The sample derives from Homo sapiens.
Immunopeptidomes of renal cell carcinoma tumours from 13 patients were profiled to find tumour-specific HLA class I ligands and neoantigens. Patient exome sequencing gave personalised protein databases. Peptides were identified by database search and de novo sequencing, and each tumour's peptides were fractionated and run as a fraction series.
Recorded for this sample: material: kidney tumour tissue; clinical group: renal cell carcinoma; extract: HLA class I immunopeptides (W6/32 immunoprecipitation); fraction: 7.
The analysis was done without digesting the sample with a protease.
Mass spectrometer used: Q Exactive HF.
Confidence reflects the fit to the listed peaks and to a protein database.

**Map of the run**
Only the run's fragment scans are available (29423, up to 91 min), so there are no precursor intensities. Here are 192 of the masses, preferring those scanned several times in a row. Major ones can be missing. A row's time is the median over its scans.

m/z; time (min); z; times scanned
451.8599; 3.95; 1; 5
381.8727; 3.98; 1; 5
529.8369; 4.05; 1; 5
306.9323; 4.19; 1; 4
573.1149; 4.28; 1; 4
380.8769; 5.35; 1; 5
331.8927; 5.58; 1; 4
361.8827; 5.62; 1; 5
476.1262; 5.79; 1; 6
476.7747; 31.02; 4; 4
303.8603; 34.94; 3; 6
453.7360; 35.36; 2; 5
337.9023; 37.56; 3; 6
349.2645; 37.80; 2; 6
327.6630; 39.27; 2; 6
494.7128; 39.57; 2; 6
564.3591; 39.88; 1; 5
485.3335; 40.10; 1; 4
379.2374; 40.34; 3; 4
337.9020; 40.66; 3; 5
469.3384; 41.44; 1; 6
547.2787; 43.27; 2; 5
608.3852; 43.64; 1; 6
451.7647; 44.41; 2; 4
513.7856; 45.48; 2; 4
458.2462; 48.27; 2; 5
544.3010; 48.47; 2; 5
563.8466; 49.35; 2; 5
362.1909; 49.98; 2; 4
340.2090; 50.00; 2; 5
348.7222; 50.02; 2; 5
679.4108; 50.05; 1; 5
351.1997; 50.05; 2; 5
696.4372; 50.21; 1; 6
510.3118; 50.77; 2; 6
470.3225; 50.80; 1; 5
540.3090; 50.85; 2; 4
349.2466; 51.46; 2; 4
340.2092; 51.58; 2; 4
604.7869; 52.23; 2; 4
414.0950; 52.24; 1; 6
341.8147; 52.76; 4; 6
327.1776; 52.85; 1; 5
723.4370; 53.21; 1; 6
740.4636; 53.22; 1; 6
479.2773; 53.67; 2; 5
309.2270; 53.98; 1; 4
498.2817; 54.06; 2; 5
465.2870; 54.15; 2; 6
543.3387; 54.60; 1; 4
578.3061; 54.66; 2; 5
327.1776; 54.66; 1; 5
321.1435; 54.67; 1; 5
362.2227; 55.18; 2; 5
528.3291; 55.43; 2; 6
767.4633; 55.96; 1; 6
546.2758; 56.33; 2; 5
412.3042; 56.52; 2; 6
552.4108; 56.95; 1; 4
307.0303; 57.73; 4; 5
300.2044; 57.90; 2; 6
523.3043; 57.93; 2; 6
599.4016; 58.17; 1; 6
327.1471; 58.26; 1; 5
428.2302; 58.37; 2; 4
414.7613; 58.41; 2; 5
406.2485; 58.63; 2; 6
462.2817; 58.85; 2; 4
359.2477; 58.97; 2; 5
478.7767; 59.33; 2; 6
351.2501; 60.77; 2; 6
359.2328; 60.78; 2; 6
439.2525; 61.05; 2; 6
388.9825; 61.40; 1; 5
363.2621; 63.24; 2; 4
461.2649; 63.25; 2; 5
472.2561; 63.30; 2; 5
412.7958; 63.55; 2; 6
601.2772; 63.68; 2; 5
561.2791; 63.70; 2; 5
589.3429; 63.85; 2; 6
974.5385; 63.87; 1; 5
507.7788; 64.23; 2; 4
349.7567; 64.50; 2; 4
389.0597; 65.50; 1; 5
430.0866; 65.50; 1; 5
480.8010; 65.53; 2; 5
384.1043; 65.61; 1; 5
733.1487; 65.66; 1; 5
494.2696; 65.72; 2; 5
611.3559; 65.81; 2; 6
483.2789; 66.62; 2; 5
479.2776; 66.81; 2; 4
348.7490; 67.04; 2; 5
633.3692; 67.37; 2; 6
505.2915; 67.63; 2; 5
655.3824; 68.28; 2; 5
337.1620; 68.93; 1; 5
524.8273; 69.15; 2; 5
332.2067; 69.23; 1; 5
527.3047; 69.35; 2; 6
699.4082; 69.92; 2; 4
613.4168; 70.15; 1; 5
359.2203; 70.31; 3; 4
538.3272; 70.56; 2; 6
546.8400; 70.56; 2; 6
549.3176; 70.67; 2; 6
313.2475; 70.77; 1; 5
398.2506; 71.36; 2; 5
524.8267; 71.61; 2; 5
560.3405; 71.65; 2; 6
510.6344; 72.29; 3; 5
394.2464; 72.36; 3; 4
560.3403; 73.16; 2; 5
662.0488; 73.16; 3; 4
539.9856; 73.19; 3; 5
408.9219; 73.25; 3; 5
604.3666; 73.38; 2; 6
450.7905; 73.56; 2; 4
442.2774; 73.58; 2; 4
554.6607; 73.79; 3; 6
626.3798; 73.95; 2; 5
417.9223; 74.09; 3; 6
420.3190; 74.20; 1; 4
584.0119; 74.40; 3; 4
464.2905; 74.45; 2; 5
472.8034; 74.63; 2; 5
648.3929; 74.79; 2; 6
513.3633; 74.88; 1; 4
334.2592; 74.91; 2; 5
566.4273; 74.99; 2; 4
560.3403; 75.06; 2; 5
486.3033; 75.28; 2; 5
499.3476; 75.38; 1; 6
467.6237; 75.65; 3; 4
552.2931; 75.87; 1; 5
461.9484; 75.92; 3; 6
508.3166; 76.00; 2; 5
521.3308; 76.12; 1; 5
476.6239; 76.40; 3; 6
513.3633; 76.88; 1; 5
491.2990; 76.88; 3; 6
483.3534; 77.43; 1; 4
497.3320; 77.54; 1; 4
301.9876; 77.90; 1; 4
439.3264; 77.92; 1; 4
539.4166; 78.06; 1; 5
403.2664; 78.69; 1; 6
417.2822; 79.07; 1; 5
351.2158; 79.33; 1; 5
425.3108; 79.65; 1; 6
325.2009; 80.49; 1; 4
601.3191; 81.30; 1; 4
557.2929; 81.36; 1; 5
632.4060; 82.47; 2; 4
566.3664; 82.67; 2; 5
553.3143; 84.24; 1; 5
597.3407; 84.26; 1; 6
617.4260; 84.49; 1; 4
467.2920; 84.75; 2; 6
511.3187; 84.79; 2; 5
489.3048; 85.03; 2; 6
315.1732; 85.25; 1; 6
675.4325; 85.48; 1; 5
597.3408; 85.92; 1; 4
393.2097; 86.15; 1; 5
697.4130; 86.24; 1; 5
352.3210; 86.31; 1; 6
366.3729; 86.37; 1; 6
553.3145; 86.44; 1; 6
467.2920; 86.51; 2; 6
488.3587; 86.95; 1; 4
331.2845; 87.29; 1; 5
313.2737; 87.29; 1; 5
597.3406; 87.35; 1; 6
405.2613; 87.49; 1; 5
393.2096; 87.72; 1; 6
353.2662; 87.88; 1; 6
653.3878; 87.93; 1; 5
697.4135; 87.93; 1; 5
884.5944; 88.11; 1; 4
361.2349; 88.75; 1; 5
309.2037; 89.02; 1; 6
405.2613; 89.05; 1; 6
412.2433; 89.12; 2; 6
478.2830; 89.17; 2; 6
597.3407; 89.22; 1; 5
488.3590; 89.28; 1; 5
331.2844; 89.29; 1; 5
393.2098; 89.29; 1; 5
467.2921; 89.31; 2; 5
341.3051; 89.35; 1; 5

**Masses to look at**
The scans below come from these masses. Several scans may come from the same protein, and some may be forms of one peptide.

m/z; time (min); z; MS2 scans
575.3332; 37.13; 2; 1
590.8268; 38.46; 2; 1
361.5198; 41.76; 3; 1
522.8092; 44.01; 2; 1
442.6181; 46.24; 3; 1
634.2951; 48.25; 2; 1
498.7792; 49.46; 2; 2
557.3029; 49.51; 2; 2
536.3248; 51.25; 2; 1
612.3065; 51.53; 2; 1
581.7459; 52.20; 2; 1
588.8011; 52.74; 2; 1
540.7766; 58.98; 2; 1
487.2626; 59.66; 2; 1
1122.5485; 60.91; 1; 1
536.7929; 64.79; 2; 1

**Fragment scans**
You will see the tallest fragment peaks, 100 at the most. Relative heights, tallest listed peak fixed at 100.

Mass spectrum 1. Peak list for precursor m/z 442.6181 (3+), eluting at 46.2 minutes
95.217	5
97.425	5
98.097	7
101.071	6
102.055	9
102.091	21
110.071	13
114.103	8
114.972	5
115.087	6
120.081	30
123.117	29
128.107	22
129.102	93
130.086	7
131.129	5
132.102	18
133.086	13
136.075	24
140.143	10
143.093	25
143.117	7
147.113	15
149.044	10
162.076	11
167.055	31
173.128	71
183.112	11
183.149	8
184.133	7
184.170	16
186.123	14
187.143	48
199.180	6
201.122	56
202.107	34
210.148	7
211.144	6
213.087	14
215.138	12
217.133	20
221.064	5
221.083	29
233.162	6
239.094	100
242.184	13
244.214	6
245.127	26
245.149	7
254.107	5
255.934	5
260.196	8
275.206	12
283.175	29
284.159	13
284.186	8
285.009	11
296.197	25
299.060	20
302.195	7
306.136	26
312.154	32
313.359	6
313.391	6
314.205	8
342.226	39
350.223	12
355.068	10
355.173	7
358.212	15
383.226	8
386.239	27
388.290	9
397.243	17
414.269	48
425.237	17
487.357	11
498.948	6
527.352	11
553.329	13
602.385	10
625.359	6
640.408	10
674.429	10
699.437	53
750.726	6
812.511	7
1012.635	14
Leading candidate: VTISLLPDVLKK
Probability correct: 0.99
Source protein: Phospholipid-transporting ATPase IH (ATP11A, P98196)
Ion assignments: [(129.102, "y1-H2O"), (130.086, "y1-NH3"), (147.113, "y1"), (173.128, "a2"), (183.112, "b2-H2O"), (201.122, "b2"), (275.206, "y2"), (296.197, "b3-H2O"), (312.154, "int. PDV"), (314.205, "b3"), (350.223, "y6 2+"), (383.226, "b4-H2O"), (388.290, "y3"), (425.237, "int. LPDV"), (487.357, "y4"), (553.329, "int. PDVLK"), (602.385, "y5"), (699.437, "y6"), (812.511, "y7"), (1012.635, "y9")]

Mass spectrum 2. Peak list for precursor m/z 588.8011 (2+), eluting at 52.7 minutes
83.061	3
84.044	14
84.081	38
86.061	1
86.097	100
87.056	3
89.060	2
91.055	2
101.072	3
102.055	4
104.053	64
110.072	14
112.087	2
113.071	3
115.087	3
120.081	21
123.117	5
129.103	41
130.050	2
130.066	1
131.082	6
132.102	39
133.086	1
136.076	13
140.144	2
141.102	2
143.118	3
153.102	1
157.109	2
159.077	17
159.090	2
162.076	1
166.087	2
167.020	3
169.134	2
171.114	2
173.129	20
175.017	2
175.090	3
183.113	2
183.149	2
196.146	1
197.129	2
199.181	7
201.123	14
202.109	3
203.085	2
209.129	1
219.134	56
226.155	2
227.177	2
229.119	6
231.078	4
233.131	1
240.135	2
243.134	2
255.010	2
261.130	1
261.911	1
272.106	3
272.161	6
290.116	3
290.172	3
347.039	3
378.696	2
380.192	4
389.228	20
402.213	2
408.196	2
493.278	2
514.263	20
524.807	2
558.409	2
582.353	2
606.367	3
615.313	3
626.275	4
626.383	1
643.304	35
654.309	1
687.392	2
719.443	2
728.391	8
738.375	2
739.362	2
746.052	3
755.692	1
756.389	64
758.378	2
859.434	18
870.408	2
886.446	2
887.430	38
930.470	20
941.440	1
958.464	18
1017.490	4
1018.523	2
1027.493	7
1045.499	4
Leading candidate: RELDELMASL
Probability correct: 0.99
Source protein: Paxillin (PXN, P49023)
Ion assignments: [(84.044, "E-H2O immonium"), (86.097, "L/I immonium"), (102.055, "E immonium"), (104.053, "M immonium"), (112.087, "R-NH3 immonium"), (131.082, "int. AS-CO"), (132.102, "y1"), (159.077, "int. AS"), (175.090, "int. MA-CO"), (201.123, "y2-H2O"), (203.085, "int. MA"), (219.134, "y2"), (229.119, "int. LD"), (243.134, "int. EL"), (272.106, "int. MAS-H2O"), (272.161, "y3-H2O"), (290.116, "int. MAS"), (290.172, "y3"), (378.696, "b6 2+"), (514.263, "b4"), (615.313, "a5"), (626.275, "b5-NH3"), (643.304, "b5"), (728.391, "a6"), (738.375, "b6-H2O"), (739.362, "b6-NH3"), (756.389, "b6"), (859.434, "a7"), (870.408, "b7-NH3"), (887.430, "b7"), (930.470, "a8"), (941.440, "b8-NH3"), (958.464, "b8"), (1027.493, "b9-H2O"), (1045.499, "b9")]

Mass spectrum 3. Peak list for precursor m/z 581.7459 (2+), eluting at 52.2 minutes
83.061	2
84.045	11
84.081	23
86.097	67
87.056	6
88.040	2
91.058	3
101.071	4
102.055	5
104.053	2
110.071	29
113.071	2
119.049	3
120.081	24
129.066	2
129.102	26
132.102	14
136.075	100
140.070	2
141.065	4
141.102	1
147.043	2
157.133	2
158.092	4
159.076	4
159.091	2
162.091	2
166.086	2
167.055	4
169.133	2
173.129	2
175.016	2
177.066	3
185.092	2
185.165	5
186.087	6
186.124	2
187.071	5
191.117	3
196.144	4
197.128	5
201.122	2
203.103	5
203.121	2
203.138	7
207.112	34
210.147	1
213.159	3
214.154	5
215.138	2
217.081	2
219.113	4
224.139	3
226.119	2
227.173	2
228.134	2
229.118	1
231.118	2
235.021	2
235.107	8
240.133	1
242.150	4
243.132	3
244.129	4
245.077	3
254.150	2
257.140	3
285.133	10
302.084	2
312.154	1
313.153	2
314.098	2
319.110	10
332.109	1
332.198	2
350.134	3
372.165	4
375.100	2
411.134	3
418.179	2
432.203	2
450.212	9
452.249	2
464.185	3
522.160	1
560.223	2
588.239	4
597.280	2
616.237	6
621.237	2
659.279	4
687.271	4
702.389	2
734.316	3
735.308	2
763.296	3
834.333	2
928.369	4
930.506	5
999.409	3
Leading candidate: YADESFHFF
Probability correct: 0.99
Source protein: Ankyrin-2 (ANK2, Q01484)
Ion assignments: [(84.045, "E-H2O immonium"), (88.040, "D immonium"), (102.055, "E immonium"), (110.071, "H immonium"), (120.081, "F immonium"), (136.075, "Y immonium"), (166.086, "y1"), (207.112, "a2"), (235.107, "b2"), (313.153, "y2"), (314.098, "int. DES-H2O"), (332.109, "int. DES"), (350.134, "b3"), (372.165, "int. SFH"), (432.203, "y3-H2O"), (450.212, "y3"), (597.280, "y4"), (999.409, "y8")]

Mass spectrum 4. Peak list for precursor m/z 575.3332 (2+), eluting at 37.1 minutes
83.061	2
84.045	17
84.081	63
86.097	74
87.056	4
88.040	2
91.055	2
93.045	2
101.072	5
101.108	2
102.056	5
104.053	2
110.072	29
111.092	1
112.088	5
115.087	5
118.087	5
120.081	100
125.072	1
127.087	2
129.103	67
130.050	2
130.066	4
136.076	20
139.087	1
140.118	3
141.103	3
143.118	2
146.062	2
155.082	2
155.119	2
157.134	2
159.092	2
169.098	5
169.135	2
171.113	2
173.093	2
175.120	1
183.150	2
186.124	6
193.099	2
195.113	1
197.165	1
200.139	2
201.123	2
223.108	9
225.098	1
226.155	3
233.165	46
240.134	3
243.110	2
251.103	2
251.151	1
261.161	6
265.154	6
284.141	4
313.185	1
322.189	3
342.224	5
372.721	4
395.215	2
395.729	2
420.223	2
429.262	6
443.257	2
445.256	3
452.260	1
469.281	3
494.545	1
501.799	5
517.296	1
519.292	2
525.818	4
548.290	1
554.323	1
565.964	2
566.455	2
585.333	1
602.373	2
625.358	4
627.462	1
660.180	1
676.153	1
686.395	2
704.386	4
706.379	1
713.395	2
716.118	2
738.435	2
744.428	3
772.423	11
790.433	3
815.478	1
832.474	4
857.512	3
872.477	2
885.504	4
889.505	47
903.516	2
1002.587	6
Leading candidate: FLGKRPWFV
Probability correct: 0.99
Source protein: Glutathione S-transferase Mu 4 (GSTM4, Q03013)
Ion assignments: [(84.081, "K-NH3 immonium"), (86.097, "L/I immonium"), (101.108, "K immonium"), (112.088, "R-NH3 immonium"), (118.087, "y1"), (120.081, "F immonium"), (143.118, "int. LG-CO"), (159.092, "W immonium"), (171.113, "int. LG"), (186.124, "int. GK"), (233.165, "a2"), (261.161, "b2"), (265.154, "y2"), (284.141, "int. PW"), (342.224, "int. GKR"), (443.257, "b7 2+"), (445.256, "y7 2+"), (501.799, "y8 2+"), (548.290, "y4"), (602.373, "b5"), (704.386, "y5"), (832.474, "y6"), (857.512, "a7"), (872.477, "y7-NH3"), (885.504, "b7"), (889.505, "y7"), (1002.587, "y8")]

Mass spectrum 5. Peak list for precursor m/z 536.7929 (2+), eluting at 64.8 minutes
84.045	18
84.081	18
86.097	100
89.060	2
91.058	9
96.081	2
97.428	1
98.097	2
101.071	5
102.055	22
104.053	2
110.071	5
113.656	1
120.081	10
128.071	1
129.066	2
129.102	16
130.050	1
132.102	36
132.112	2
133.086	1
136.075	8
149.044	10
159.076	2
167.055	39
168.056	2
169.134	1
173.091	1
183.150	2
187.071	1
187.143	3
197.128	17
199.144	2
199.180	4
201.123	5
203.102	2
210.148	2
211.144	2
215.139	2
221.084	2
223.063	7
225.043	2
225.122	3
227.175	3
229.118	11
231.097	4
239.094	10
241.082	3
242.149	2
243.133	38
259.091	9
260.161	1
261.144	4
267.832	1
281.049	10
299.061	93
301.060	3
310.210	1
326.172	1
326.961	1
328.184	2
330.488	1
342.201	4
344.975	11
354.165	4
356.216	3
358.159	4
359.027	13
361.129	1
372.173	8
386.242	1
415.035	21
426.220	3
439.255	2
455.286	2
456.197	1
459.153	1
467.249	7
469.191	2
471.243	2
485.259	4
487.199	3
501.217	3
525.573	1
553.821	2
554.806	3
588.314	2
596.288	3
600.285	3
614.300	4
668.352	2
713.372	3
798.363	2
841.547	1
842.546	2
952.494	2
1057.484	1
Leading candidate: EEIIEVVEL
Probability correct: 0.99
Source protein: Angio-associated migratory cell protein (AAMP, Q13685)
Ion assignments: [(84.045, "E-H2O immonium"), (86.097, "L/I immonium"), (102.055, "a1"), (132.102, "y1"), (231.097, "a2"), (241.082, "b2-H2O"), (243.133, "y2-H2O"), (259.091, "b2"), (261.144, "y2"), (328.184, "int. EVV"), (342.201, "y3-H2O"), (354.165, "b3-H2O"), (356.216, "int. EII"), (372.173, "b3"), (455.286, "int. IIEV"), (467.249, "b4-H2O"), (485.259, "b4"), (588.314, "y5"), (596.288, "b5-H2O"), (614.300, "b5"), (713.372, "b6")]

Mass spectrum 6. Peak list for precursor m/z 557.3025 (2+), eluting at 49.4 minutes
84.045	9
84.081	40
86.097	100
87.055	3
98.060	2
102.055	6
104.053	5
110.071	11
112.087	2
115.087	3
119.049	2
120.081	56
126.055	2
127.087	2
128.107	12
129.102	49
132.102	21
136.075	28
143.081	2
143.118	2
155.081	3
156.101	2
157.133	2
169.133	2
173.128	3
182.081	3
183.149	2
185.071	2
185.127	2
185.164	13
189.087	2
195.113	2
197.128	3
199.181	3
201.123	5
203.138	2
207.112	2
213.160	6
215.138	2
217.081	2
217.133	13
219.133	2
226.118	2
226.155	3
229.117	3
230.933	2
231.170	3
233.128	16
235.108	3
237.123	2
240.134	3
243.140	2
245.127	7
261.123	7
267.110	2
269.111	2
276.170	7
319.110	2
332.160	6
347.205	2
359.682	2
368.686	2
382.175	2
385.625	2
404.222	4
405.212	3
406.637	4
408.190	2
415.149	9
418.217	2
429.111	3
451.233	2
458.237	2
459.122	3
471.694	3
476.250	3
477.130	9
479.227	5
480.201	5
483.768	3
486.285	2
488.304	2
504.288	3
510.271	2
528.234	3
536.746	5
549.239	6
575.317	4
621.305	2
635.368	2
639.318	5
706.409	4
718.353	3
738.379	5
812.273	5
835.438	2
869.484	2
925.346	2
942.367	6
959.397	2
Leading candidate: FPYAFKEVI
Probability correct: 0.99
Source protein: DNA polymerase alpha catalytic subunit (POLA1, P09884)
Ion assignments: [(84.045, "E-H2O immonium"), (84.081, "K-NH3 immonium"), (86.097, "L/I immonium"), (102.055, "E immonium"), (120.081, "F immonium"), (132.102, "y1"), (136.075, "Y immonium"), (213.160, "y2-H2O"), (217.133, "a2"), (231.170, "y2"), (245.127, "b2"), (332.160, "int. PYA"), (347.205, "int. AFK"), (382.175, "int. YAF"), (405.212, "int. FKE"), (408.190, "b3"), (451.233, "a4"), (476.250, "int. AFKE"), (479.227, "b4"), (483.768, "y8 2+"), (488.304, "y4"), (510.271, "int. YAFK"), (635.368, "y5"), (706.409, "y6"), (869.484, "y7")]

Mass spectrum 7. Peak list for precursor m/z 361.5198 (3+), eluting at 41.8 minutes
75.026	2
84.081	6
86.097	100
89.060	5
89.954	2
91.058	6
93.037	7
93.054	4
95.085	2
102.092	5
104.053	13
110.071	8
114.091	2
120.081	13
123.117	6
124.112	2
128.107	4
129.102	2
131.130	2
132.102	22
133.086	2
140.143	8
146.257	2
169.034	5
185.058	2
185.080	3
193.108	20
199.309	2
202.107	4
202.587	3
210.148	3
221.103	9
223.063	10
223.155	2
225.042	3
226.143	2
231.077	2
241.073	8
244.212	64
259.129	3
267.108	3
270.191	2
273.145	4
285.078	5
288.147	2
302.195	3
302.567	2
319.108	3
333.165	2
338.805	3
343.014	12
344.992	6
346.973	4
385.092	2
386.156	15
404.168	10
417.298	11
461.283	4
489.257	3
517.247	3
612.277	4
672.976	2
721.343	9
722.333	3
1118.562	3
Leading candidate: HEHIFGMVL
Probability correct: 0.95
Source protein: Fumarylacetoacetase (FAH, P16930)
Ion assignments: [(86.097, "L/I immonium"), (104.053, "M immonium"), (110.071, "H immonium"), (114.091, "y1-H2O"), (120.081, "F immonium"), (132.102, "y1"), (202.587, "b3 2+"), (259.129, "b4 2+"), (267.108, "b2"), (386.156, "b3-H2O"), (404.168, "b3"), (489.257, "a4"), (517.247, "b4"), (721.343, "b6")]

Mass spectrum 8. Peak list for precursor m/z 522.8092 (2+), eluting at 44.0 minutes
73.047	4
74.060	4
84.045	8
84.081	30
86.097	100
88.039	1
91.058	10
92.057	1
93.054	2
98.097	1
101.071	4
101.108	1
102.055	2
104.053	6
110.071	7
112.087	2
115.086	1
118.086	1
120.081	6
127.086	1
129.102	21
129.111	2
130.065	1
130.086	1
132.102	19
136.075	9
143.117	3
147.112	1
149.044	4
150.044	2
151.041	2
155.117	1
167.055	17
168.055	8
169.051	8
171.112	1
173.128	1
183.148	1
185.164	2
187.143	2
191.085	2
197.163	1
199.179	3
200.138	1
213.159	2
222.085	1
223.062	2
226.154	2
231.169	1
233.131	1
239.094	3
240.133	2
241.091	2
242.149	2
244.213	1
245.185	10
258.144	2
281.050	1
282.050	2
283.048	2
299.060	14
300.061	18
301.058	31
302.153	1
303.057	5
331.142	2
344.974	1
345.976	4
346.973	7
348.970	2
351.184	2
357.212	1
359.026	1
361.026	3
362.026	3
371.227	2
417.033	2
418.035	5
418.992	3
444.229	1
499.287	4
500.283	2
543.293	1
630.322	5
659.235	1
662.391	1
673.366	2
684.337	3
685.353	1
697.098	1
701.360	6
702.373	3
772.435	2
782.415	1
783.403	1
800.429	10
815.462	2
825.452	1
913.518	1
Leading candidate: KEIQMAVLL
Probability correct: 0.99
Source protein: Proteasome assembly chaperone 2 (PSMG2, Q969U7)
Ion assignments: [(84.045, "E-H2O immonium"), (84.081, "K-NH3 immonium"), (86.097, "L/I immonium"), (101.071, "Q immonium"), (101.108, "a1"), (102.055, "E immonium"), (104.053, "M immonium"), (132.102, "y1"), (240.133, "b2-H2O"), (245.185, "y2"), (258.144, "b2"), (302.153, "int. MAV"), (331.142, "int. QMA"), (351.184, "b6 2+"), (371.227, "b3"), (444.229, "int. IQMA"), (499.287, "b4"), (630.322, "b5"), (673.366, "a6"), (684.337, "b6-NH3"), (701.360, "b6"), (772.435, "a7"), (782.415, "b7-H2O"), (783.403, "b7-NH3"), (800.429, "b7"), (913.518, "b8")]

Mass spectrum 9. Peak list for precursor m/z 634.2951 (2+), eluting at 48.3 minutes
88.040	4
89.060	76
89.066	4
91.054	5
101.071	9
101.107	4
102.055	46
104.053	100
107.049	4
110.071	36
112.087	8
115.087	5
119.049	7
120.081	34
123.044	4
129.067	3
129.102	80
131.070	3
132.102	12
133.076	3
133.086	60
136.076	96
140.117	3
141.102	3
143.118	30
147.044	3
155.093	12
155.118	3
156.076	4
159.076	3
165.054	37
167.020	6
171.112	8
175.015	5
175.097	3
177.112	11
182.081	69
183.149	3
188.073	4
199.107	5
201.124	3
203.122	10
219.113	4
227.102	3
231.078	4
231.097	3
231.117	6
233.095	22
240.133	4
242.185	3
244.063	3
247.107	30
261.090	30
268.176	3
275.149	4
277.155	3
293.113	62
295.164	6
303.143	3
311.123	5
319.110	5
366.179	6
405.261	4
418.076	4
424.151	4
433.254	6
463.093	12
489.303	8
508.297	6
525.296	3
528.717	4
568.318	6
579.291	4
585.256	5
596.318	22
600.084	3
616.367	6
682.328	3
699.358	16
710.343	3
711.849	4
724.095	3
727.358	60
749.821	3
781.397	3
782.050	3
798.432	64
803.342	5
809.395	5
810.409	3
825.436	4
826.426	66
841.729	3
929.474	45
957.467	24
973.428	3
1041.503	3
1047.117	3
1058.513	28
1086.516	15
Leading candidate: RYLYMVMEY
Probability correct: 0.99
Source protein: Rho-associated protein kinase 1 (ROCK1, Q13464) (or a close relative)
Ion assignments: [(102.055, "E immonium"), (104.053, "M immonium"), (112.087, "R-NH3 immonium"), (136.076, "Y immonium"), (182.081, "y1"), (293.113, "y2-H2O"), (303.143, "b2-NH3"), (311.123, "y2"), (405.261, "a3"), (424.151, "y3-H2O"), (433.254, "b3"), (579.291, "b4-NH3"), (596.318, "b4"), (727.358, "b5"), (798.432, "a6"), (809.395, "b6-NH3"), (826.426, "b6"), (929.474, "a7"), (957.467, "b7"), (1058.513, "a8"), (1086.516, "b8")]

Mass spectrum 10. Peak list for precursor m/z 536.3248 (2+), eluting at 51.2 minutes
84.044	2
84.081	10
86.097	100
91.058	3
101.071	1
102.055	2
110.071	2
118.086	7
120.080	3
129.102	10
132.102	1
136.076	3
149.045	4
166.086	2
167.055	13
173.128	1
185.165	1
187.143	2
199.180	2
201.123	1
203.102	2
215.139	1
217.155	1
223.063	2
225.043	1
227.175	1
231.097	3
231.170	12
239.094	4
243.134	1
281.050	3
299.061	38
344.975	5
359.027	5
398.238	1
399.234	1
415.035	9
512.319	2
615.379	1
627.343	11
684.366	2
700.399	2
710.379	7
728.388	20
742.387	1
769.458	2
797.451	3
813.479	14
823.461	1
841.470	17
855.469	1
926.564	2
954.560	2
Leading candidate: RELIDTILV
Probability correct: 0.98
Source protein: Baculoviral IAP repeat-containing protein 2 (BIRC2, Q13490) (or a close relative)
Ion assignments: [(84.044, "E-H2O immonium"), (86.097, "L/I immonium"), (102.055, "E immonium"), (118.086, "y1"), (187.143, "int. TI-CO"), (199.180, "int. LI-CO"), (215.139, "int. TI"), (227.175, "int. LI"), (231.170, "y2"), (243.134, "int. EL"), (399.234, "b3"), (512.319, "b4"), (627.343, "b5"), (700.399, "a6"), (710.379, "b6-H2O"), (728.388, "b6"), (813.479, "a7"), (823.461, "b7-H2O"), (841.470, "b7"), (926.564, "a8"), (954.560, "b8")]

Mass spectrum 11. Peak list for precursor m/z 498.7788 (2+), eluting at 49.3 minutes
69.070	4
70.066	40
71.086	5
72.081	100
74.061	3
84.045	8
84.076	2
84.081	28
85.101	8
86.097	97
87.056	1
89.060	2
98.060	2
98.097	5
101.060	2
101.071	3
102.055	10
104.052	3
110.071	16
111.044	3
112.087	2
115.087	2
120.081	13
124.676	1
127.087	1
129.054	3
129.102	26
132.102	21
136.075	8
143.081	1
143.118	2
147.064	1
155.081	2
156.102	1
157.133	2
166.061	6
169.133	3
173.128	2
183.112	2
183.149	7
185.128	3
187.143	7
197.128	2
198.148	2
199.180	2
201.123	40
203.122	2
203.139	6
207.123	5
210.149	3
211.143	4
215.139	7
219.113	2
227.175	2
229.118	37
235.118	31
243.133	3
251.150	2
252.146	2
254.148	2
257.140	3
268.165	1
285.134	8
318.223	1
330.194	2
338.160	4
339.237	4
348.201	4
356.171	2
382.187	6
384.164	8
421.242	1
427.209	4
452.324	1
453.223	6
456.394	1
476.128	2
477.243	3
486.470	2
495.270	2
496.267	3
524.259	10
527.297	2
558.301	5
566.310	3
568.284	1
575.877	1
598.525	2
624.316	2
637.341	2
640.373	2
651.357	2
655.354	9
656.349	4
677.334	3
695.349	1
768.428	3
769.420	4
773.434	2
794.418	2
Leading candidate: VEIPHFAAL
Probability correct: 0.99
Source protein: Ankyrin-2 (ANK2, Q01484)
Ion assignments: [(70.066, "P immonium"), (72.081, "V immonium"), (84.045, "E-H2O immonium"), (86.097, "L/I immonium"), (102.055, "E immonium"), (110.071, "H immonium"), (115.087, "int. AA-CO"), (120.081, "F immonium"), (132.102, "y1"), (143.081, "int. AA"), (183.149, "int. IP-CO"), (185.128, "y2-H2O"), (201.123, "a2"), (203.139, "y2"), (207.123, "int. PH-CO"), (211.143, "int. IP"), (215.139, "int. EI-CO"), (219.113, "int. FA"), (229.118, "b2"), (235.118, "int. PH"), (243.133, "int. EI"), (257.140, "int. HF-CO"), (285.134, "int. HF"), (348.201, "int. IPH"), (356.171, "int. HFA"), (382.187, "int. PHF"), (421.242, "y4"), (427.209, "int. HFAA"), (453.223, "int. PHFA"), (477.243, "int. EIPH"), (495.270, "int. IPHF"), (524.259, "int. PHFAA"), (558.301, "y5"), (655.354, "y6"), (794.418, "b7")]

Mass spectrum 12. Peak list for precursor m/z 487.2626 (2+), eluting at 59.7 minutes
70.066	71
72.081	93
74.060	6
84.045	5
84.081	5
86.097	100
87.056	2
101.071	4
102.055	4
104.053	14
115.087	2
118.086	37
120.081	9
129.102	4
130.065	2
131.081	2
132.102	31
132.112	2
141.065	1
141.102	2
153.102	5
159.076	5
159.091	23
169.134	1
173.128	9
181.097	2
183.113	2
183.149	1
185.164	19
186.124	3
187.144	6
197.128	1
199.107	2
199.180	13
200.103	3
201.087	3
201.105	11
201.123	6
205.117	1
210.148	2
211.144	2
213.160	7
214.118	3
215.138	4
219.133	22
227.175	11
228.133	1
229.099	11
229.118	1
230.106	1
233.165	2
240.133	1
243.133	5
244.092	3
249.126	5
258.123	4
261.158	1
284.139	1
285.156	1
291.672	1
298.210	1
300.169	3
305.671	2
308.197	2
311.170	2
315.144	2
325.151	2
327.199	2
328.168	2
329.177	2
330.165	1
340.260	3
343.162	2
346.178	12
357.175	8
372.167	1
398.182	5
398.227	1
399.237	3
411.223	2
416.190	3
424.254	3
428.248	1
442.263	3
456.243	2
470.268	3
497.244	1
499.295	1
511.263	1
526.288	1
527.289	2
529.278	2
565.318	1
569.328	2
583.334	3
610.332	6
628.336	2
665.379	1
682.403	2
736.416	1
Leading candidate: VLWAGTPMV
Probability correct: 0.99
Source protein: UDP-N-acetylglucosamine--peptide N-acetylglucosaminyltransferase 110 kDa subunit (OGT, O15294)
Ion assignments: [(70.066, "P immonium"), (72.081, "V immonium"), (74.060, "T immonium"), (86.097, "L/I immonium"), (104.053, "M immonium"), (118.086, "y1"), (131.081, "int. GT-CO"), (141.065, "int. GT-H2O"), (159.076, "int. GT"), (159.091, "W immonium"), (181.097, "int. TP-H2O"), (185.164, "a2"), (199.107, "int. TP"), (201.105, "int. PM-CO"), (213.160, "b2"), (229.099, "int. PM"), (249.126, "y2"), (258.123, "int. WA"), (300.169, "int. LW"), (315.144, "int. WAG"), (328.168, "y3-H2O"), (346.178, "y3"), (399.237, "b3"), (416.190, "int. WAGT"), (470.268, "b4"), (527.289, "b5"), (610.332, "b6-H2O"), (628.336, "b6")]

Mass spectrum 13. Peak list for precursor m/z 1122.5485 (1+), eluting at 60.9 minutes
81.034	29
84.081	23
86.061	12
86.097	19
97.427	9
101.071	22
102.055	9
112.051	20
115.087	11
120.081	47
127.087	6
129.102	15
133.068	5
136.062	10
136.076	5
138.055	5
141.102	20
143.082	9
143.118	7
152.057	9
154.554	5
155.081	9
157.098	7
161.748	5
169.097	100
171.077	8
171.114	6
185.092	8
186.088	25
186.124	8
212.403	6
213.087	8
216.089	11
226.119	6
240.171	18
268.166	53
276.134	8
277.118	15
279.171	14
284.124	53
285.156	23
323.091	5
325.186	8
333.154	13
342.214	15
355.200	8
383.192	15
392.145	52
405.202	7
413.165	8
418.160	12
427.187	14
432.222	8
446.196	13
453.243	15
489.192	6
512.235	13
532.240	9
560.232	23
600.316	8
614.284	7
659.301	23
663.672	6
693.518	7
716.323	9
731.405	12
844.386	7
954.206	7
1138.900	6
Leading candidate: FEDPAVGQFL
Probability correct: 0.99
Source protein: 2'-5'-oligoadenylate synthase 3 (OAS3, Q9Y6K5)
Ion assignments: [(86.097, "L/I immonium"), (101.071, "Q immonium"), (102.055, "E immonium"), (120.081, "F immonium"), (268.166, "int. PAV"), (277.118, "b2"), (279.171, "y2"), (284.124, "int. DPA"), (285.156, "int. VGQ"), (325.186, "int. PAVG"), (333.154, "int. GQF"), (383.192, "int. DPAV"), (392.145, "b3"), (413.165, "int. EDPA"), (432.222, "int. VGQF"), (453.243, "int. PAVGQ"), (489.192, "b4"), (532.240, "a5"), (560.232, "b5"), (600.316, "int. PAVGQF"), (659.301, "b6"), (716.323, "b7"), (731.405, "y7"), (844.386, "b8")]

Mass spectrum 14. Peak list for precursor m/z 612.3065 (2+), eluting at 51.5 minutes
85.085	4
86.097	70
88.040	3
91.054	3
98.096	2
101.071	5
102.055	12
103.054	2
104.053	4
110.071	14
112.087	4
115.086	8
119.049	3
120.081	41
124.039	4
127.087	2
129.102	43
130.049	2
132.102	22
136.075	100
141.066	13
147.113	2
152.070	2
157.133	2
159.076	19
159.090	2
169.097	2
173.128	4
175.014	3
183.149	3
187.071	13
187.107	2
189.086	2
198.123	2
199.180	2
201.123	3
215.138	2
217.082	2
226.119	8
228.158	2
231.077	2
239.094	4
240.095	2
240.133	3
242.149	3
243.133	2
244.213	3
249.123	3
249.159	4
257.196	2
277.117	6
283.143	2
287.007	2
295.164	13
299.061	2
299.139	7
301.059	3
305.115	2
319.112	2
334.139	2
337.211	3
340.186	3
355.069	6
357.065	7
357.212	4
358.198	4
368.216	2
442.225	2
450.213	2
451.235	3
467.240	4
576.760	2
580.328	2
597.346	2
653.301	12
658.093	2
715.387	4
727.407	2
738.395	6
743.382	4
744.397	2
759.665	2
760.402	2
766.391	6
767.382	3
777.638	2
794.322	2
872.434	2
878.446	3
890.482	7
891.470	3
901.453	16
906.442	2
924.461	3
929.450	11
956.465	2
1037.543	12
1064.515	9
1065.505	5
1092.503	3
Leading candidate: GEFYRIYYL
Probability correct: 0.99
Source protein: Phospholipid phosphatase 3 (PLPP3, O14495)
Ion assignments: [(86.097, "L/I immonium"), (102.055, "E immonium"), (112.087, "R-NH3 immonium"), (120.081, "F immonium"), (132.102, "y1"), (136.075, "Y immonium"), (159.076, "a2"), (187.071, "b2"), (249.123, "int. EF-CO"), (277.117, "int. EF"), (295.164, "y2"), (334.139, "b3"), (467.240, "int. FYR"), (653.301, "b5"), (727.407, "y5"), (738.395, "a6"), (766.391, "b6"), (890.482, "y6"), (901.453, "a7"), (929.450, "b7"), (1037.543, "y7"), (1064.515, "a8"), (1092.503, "b8")]

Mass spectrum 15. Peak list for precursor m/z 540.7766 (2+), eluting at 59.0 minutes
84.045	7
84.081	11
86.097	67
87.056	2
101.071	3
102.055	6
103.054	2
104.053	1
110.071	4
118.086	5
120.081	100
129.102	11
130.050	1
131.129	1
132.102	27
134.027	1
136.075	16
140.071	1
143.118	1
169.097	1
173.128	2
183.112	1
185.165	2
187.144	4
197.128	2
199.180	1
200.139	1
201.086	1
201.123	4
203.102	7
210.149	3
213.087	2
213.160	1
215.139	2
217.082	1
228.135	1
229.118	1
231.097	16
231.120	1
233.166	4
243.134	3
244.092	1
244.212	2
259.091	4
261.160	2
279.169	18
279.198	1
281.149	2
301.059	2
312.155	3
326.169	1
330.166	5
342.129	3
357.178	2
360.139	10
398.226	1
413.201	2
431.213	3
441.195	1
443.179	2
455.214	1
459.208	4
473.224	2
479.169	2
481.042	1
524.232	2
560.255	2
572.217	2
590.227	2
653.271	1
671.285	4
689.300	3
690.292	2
Leading candidate: TEVTEEIFL
Probability correct: 0.99
Source protein: Desumoylating isopeptidase 1 (DESI1, Q6ICB0)
Ion assignments: [(84.045, "E-H2O immonium"), (86.097, "L/I immonium"), (102.055, "E immonium"), (120.081, "F immonium"), (132.102, "y1"), (173.128, "int. VT-CO"), (183.112, "int. VT-H2O"), (201.123, "int. VT"), (203.102, "a2"), (213.087, "b2-H2O"), (215.139, "int. EI-CO"), (229.118, "int. EV"), (231.097, "b2"), (243.134, "int. EI"), (259.091, "int. EE"), (261.160, "y2-H2O"), (279.169, "y2"), (312.155, "b3-H2O"), (330.166, "b3"), (342.129, "int. TEE-H2O"), (360.139, "int. TEE"), (413.201, "b4-H2O"), (431.213, "b4"), (459.208, "int. EVTE"), (473.224, "int. TEEI"), (560.255, "b5"), (671.285, "b6-H2O"), (689.300, "b6")]

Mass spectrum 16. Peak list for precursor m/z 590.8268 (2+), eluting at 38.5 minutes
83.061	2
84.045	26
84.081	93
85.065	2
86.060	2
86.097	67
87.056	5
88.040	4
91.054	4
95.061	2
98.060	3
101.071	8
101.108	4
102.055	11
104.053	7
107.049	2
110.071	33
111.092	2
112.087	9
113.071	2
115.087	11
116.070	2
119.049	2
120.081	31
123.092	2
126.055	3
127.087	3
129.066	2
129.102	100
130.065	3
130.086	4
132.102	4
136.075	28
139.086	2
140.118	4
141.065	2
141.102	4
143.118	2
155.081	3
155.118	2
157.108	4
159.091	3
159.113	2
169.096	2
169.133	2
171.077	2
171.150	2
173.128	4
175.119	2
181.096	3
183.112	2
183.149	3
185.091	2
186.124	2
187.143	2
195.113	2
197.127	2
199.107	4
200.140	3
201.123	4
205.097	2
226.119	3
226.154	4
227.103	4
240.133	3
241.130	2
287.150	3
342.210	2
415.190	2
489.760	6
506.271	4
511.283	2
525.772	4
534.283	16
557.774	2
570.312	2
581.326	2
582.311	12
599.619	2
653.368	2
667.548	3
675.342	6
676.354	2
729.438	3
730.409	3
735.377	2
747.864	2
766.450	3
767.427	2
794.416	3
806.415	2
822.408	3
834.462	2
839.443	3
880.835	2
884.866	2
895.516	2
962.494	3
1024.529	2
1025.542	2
Leading candidate: REELFFRAL
Probability correct: 0.99
Source protein: Phospholipid-transporting ATPase IH (ATP11A, P98196)
Ion assignments: [(84.045, "E-H2O immonium"), (86.097, "L/I immonium"), (102.055, "E immonium"), (112.087, "R-NH3 immonium"), (120.081, "F immonium"), (132.102, "y1"), (342.210, "y3-NH3"), (415.190, "b3"), (489.760, "b7 2+"), (582.311, "p-NH3 2+"), (653.368, "y5"), (675.342, "b5"), (766.450, "y6"), (794.416, "a6"), (822.408, "b6"), (895.516, "y7"), (1024.529, "y8")]

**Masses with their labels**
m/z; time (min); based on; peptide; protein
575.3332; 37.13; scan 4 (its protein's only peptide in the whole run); FLGKRPWFV; GSTM4 (rests on one peptide)
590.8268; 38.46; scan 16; REELFFRAL; ATP11A
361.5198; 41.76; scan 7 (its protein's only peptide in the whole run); HEHIFGMVL; FAH (rests on one peptide)
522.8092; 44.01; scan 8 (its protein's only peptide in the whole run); KEIQMAVLL; PSMG2 (rests on one peptide)
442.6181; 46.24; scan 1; VTISLLPDVLKK; ATP11A
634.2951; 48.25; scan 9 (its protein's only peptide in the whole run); RYLYMVMEY; ROCK1 (or a close relative) (rests on one peptide)
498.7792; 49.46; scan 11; VEIPHFAAL; ANK2
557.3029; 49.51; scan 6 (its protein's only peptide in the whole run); FPYAFKEVI; POLA1 (rests on one peptide)
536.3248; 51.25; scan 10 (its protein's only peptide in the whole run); RELIDTILV; BIRC2 (or a close relative) (rests on one peptide)
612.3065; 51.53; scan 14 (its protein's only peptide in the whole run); GEFYRIYYL; PLPP3 (rests on one peptide)
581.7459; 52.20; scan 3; YADESFHFF; ANK2
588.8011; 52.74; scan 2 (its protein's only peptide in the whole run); RELDELMASL; PXN (rests on one peptide)
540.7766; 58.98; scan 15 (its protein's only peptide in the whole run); TEVTEEIFL; DESI1 (rests on one peptide)
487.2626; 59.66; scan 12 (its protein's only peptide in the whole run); VLWAGTPMV; OGT (rests on one peptide)
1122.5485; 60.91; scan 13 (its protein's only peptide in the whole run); FEDPAVGQFL; OAS3 (rests on one peptide)
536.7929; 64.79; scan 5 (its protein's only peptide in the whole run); EEIIEVVEL; AAMP (rests on one peptide)

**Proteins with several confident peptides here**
- Scans 1 and 16: 2 peptides of Phospholipid-transporting ATPase IH (ATP11A, P98196). These scans cover residues 467-475 and 1083-1094 of its 1134 residues.
- Scans 3 and 11: 2 peptides of Ankyrin-2 (ANK2, Q01484). These scans cover residues 1079-1087 and 3124-3132 of its 3957 residues.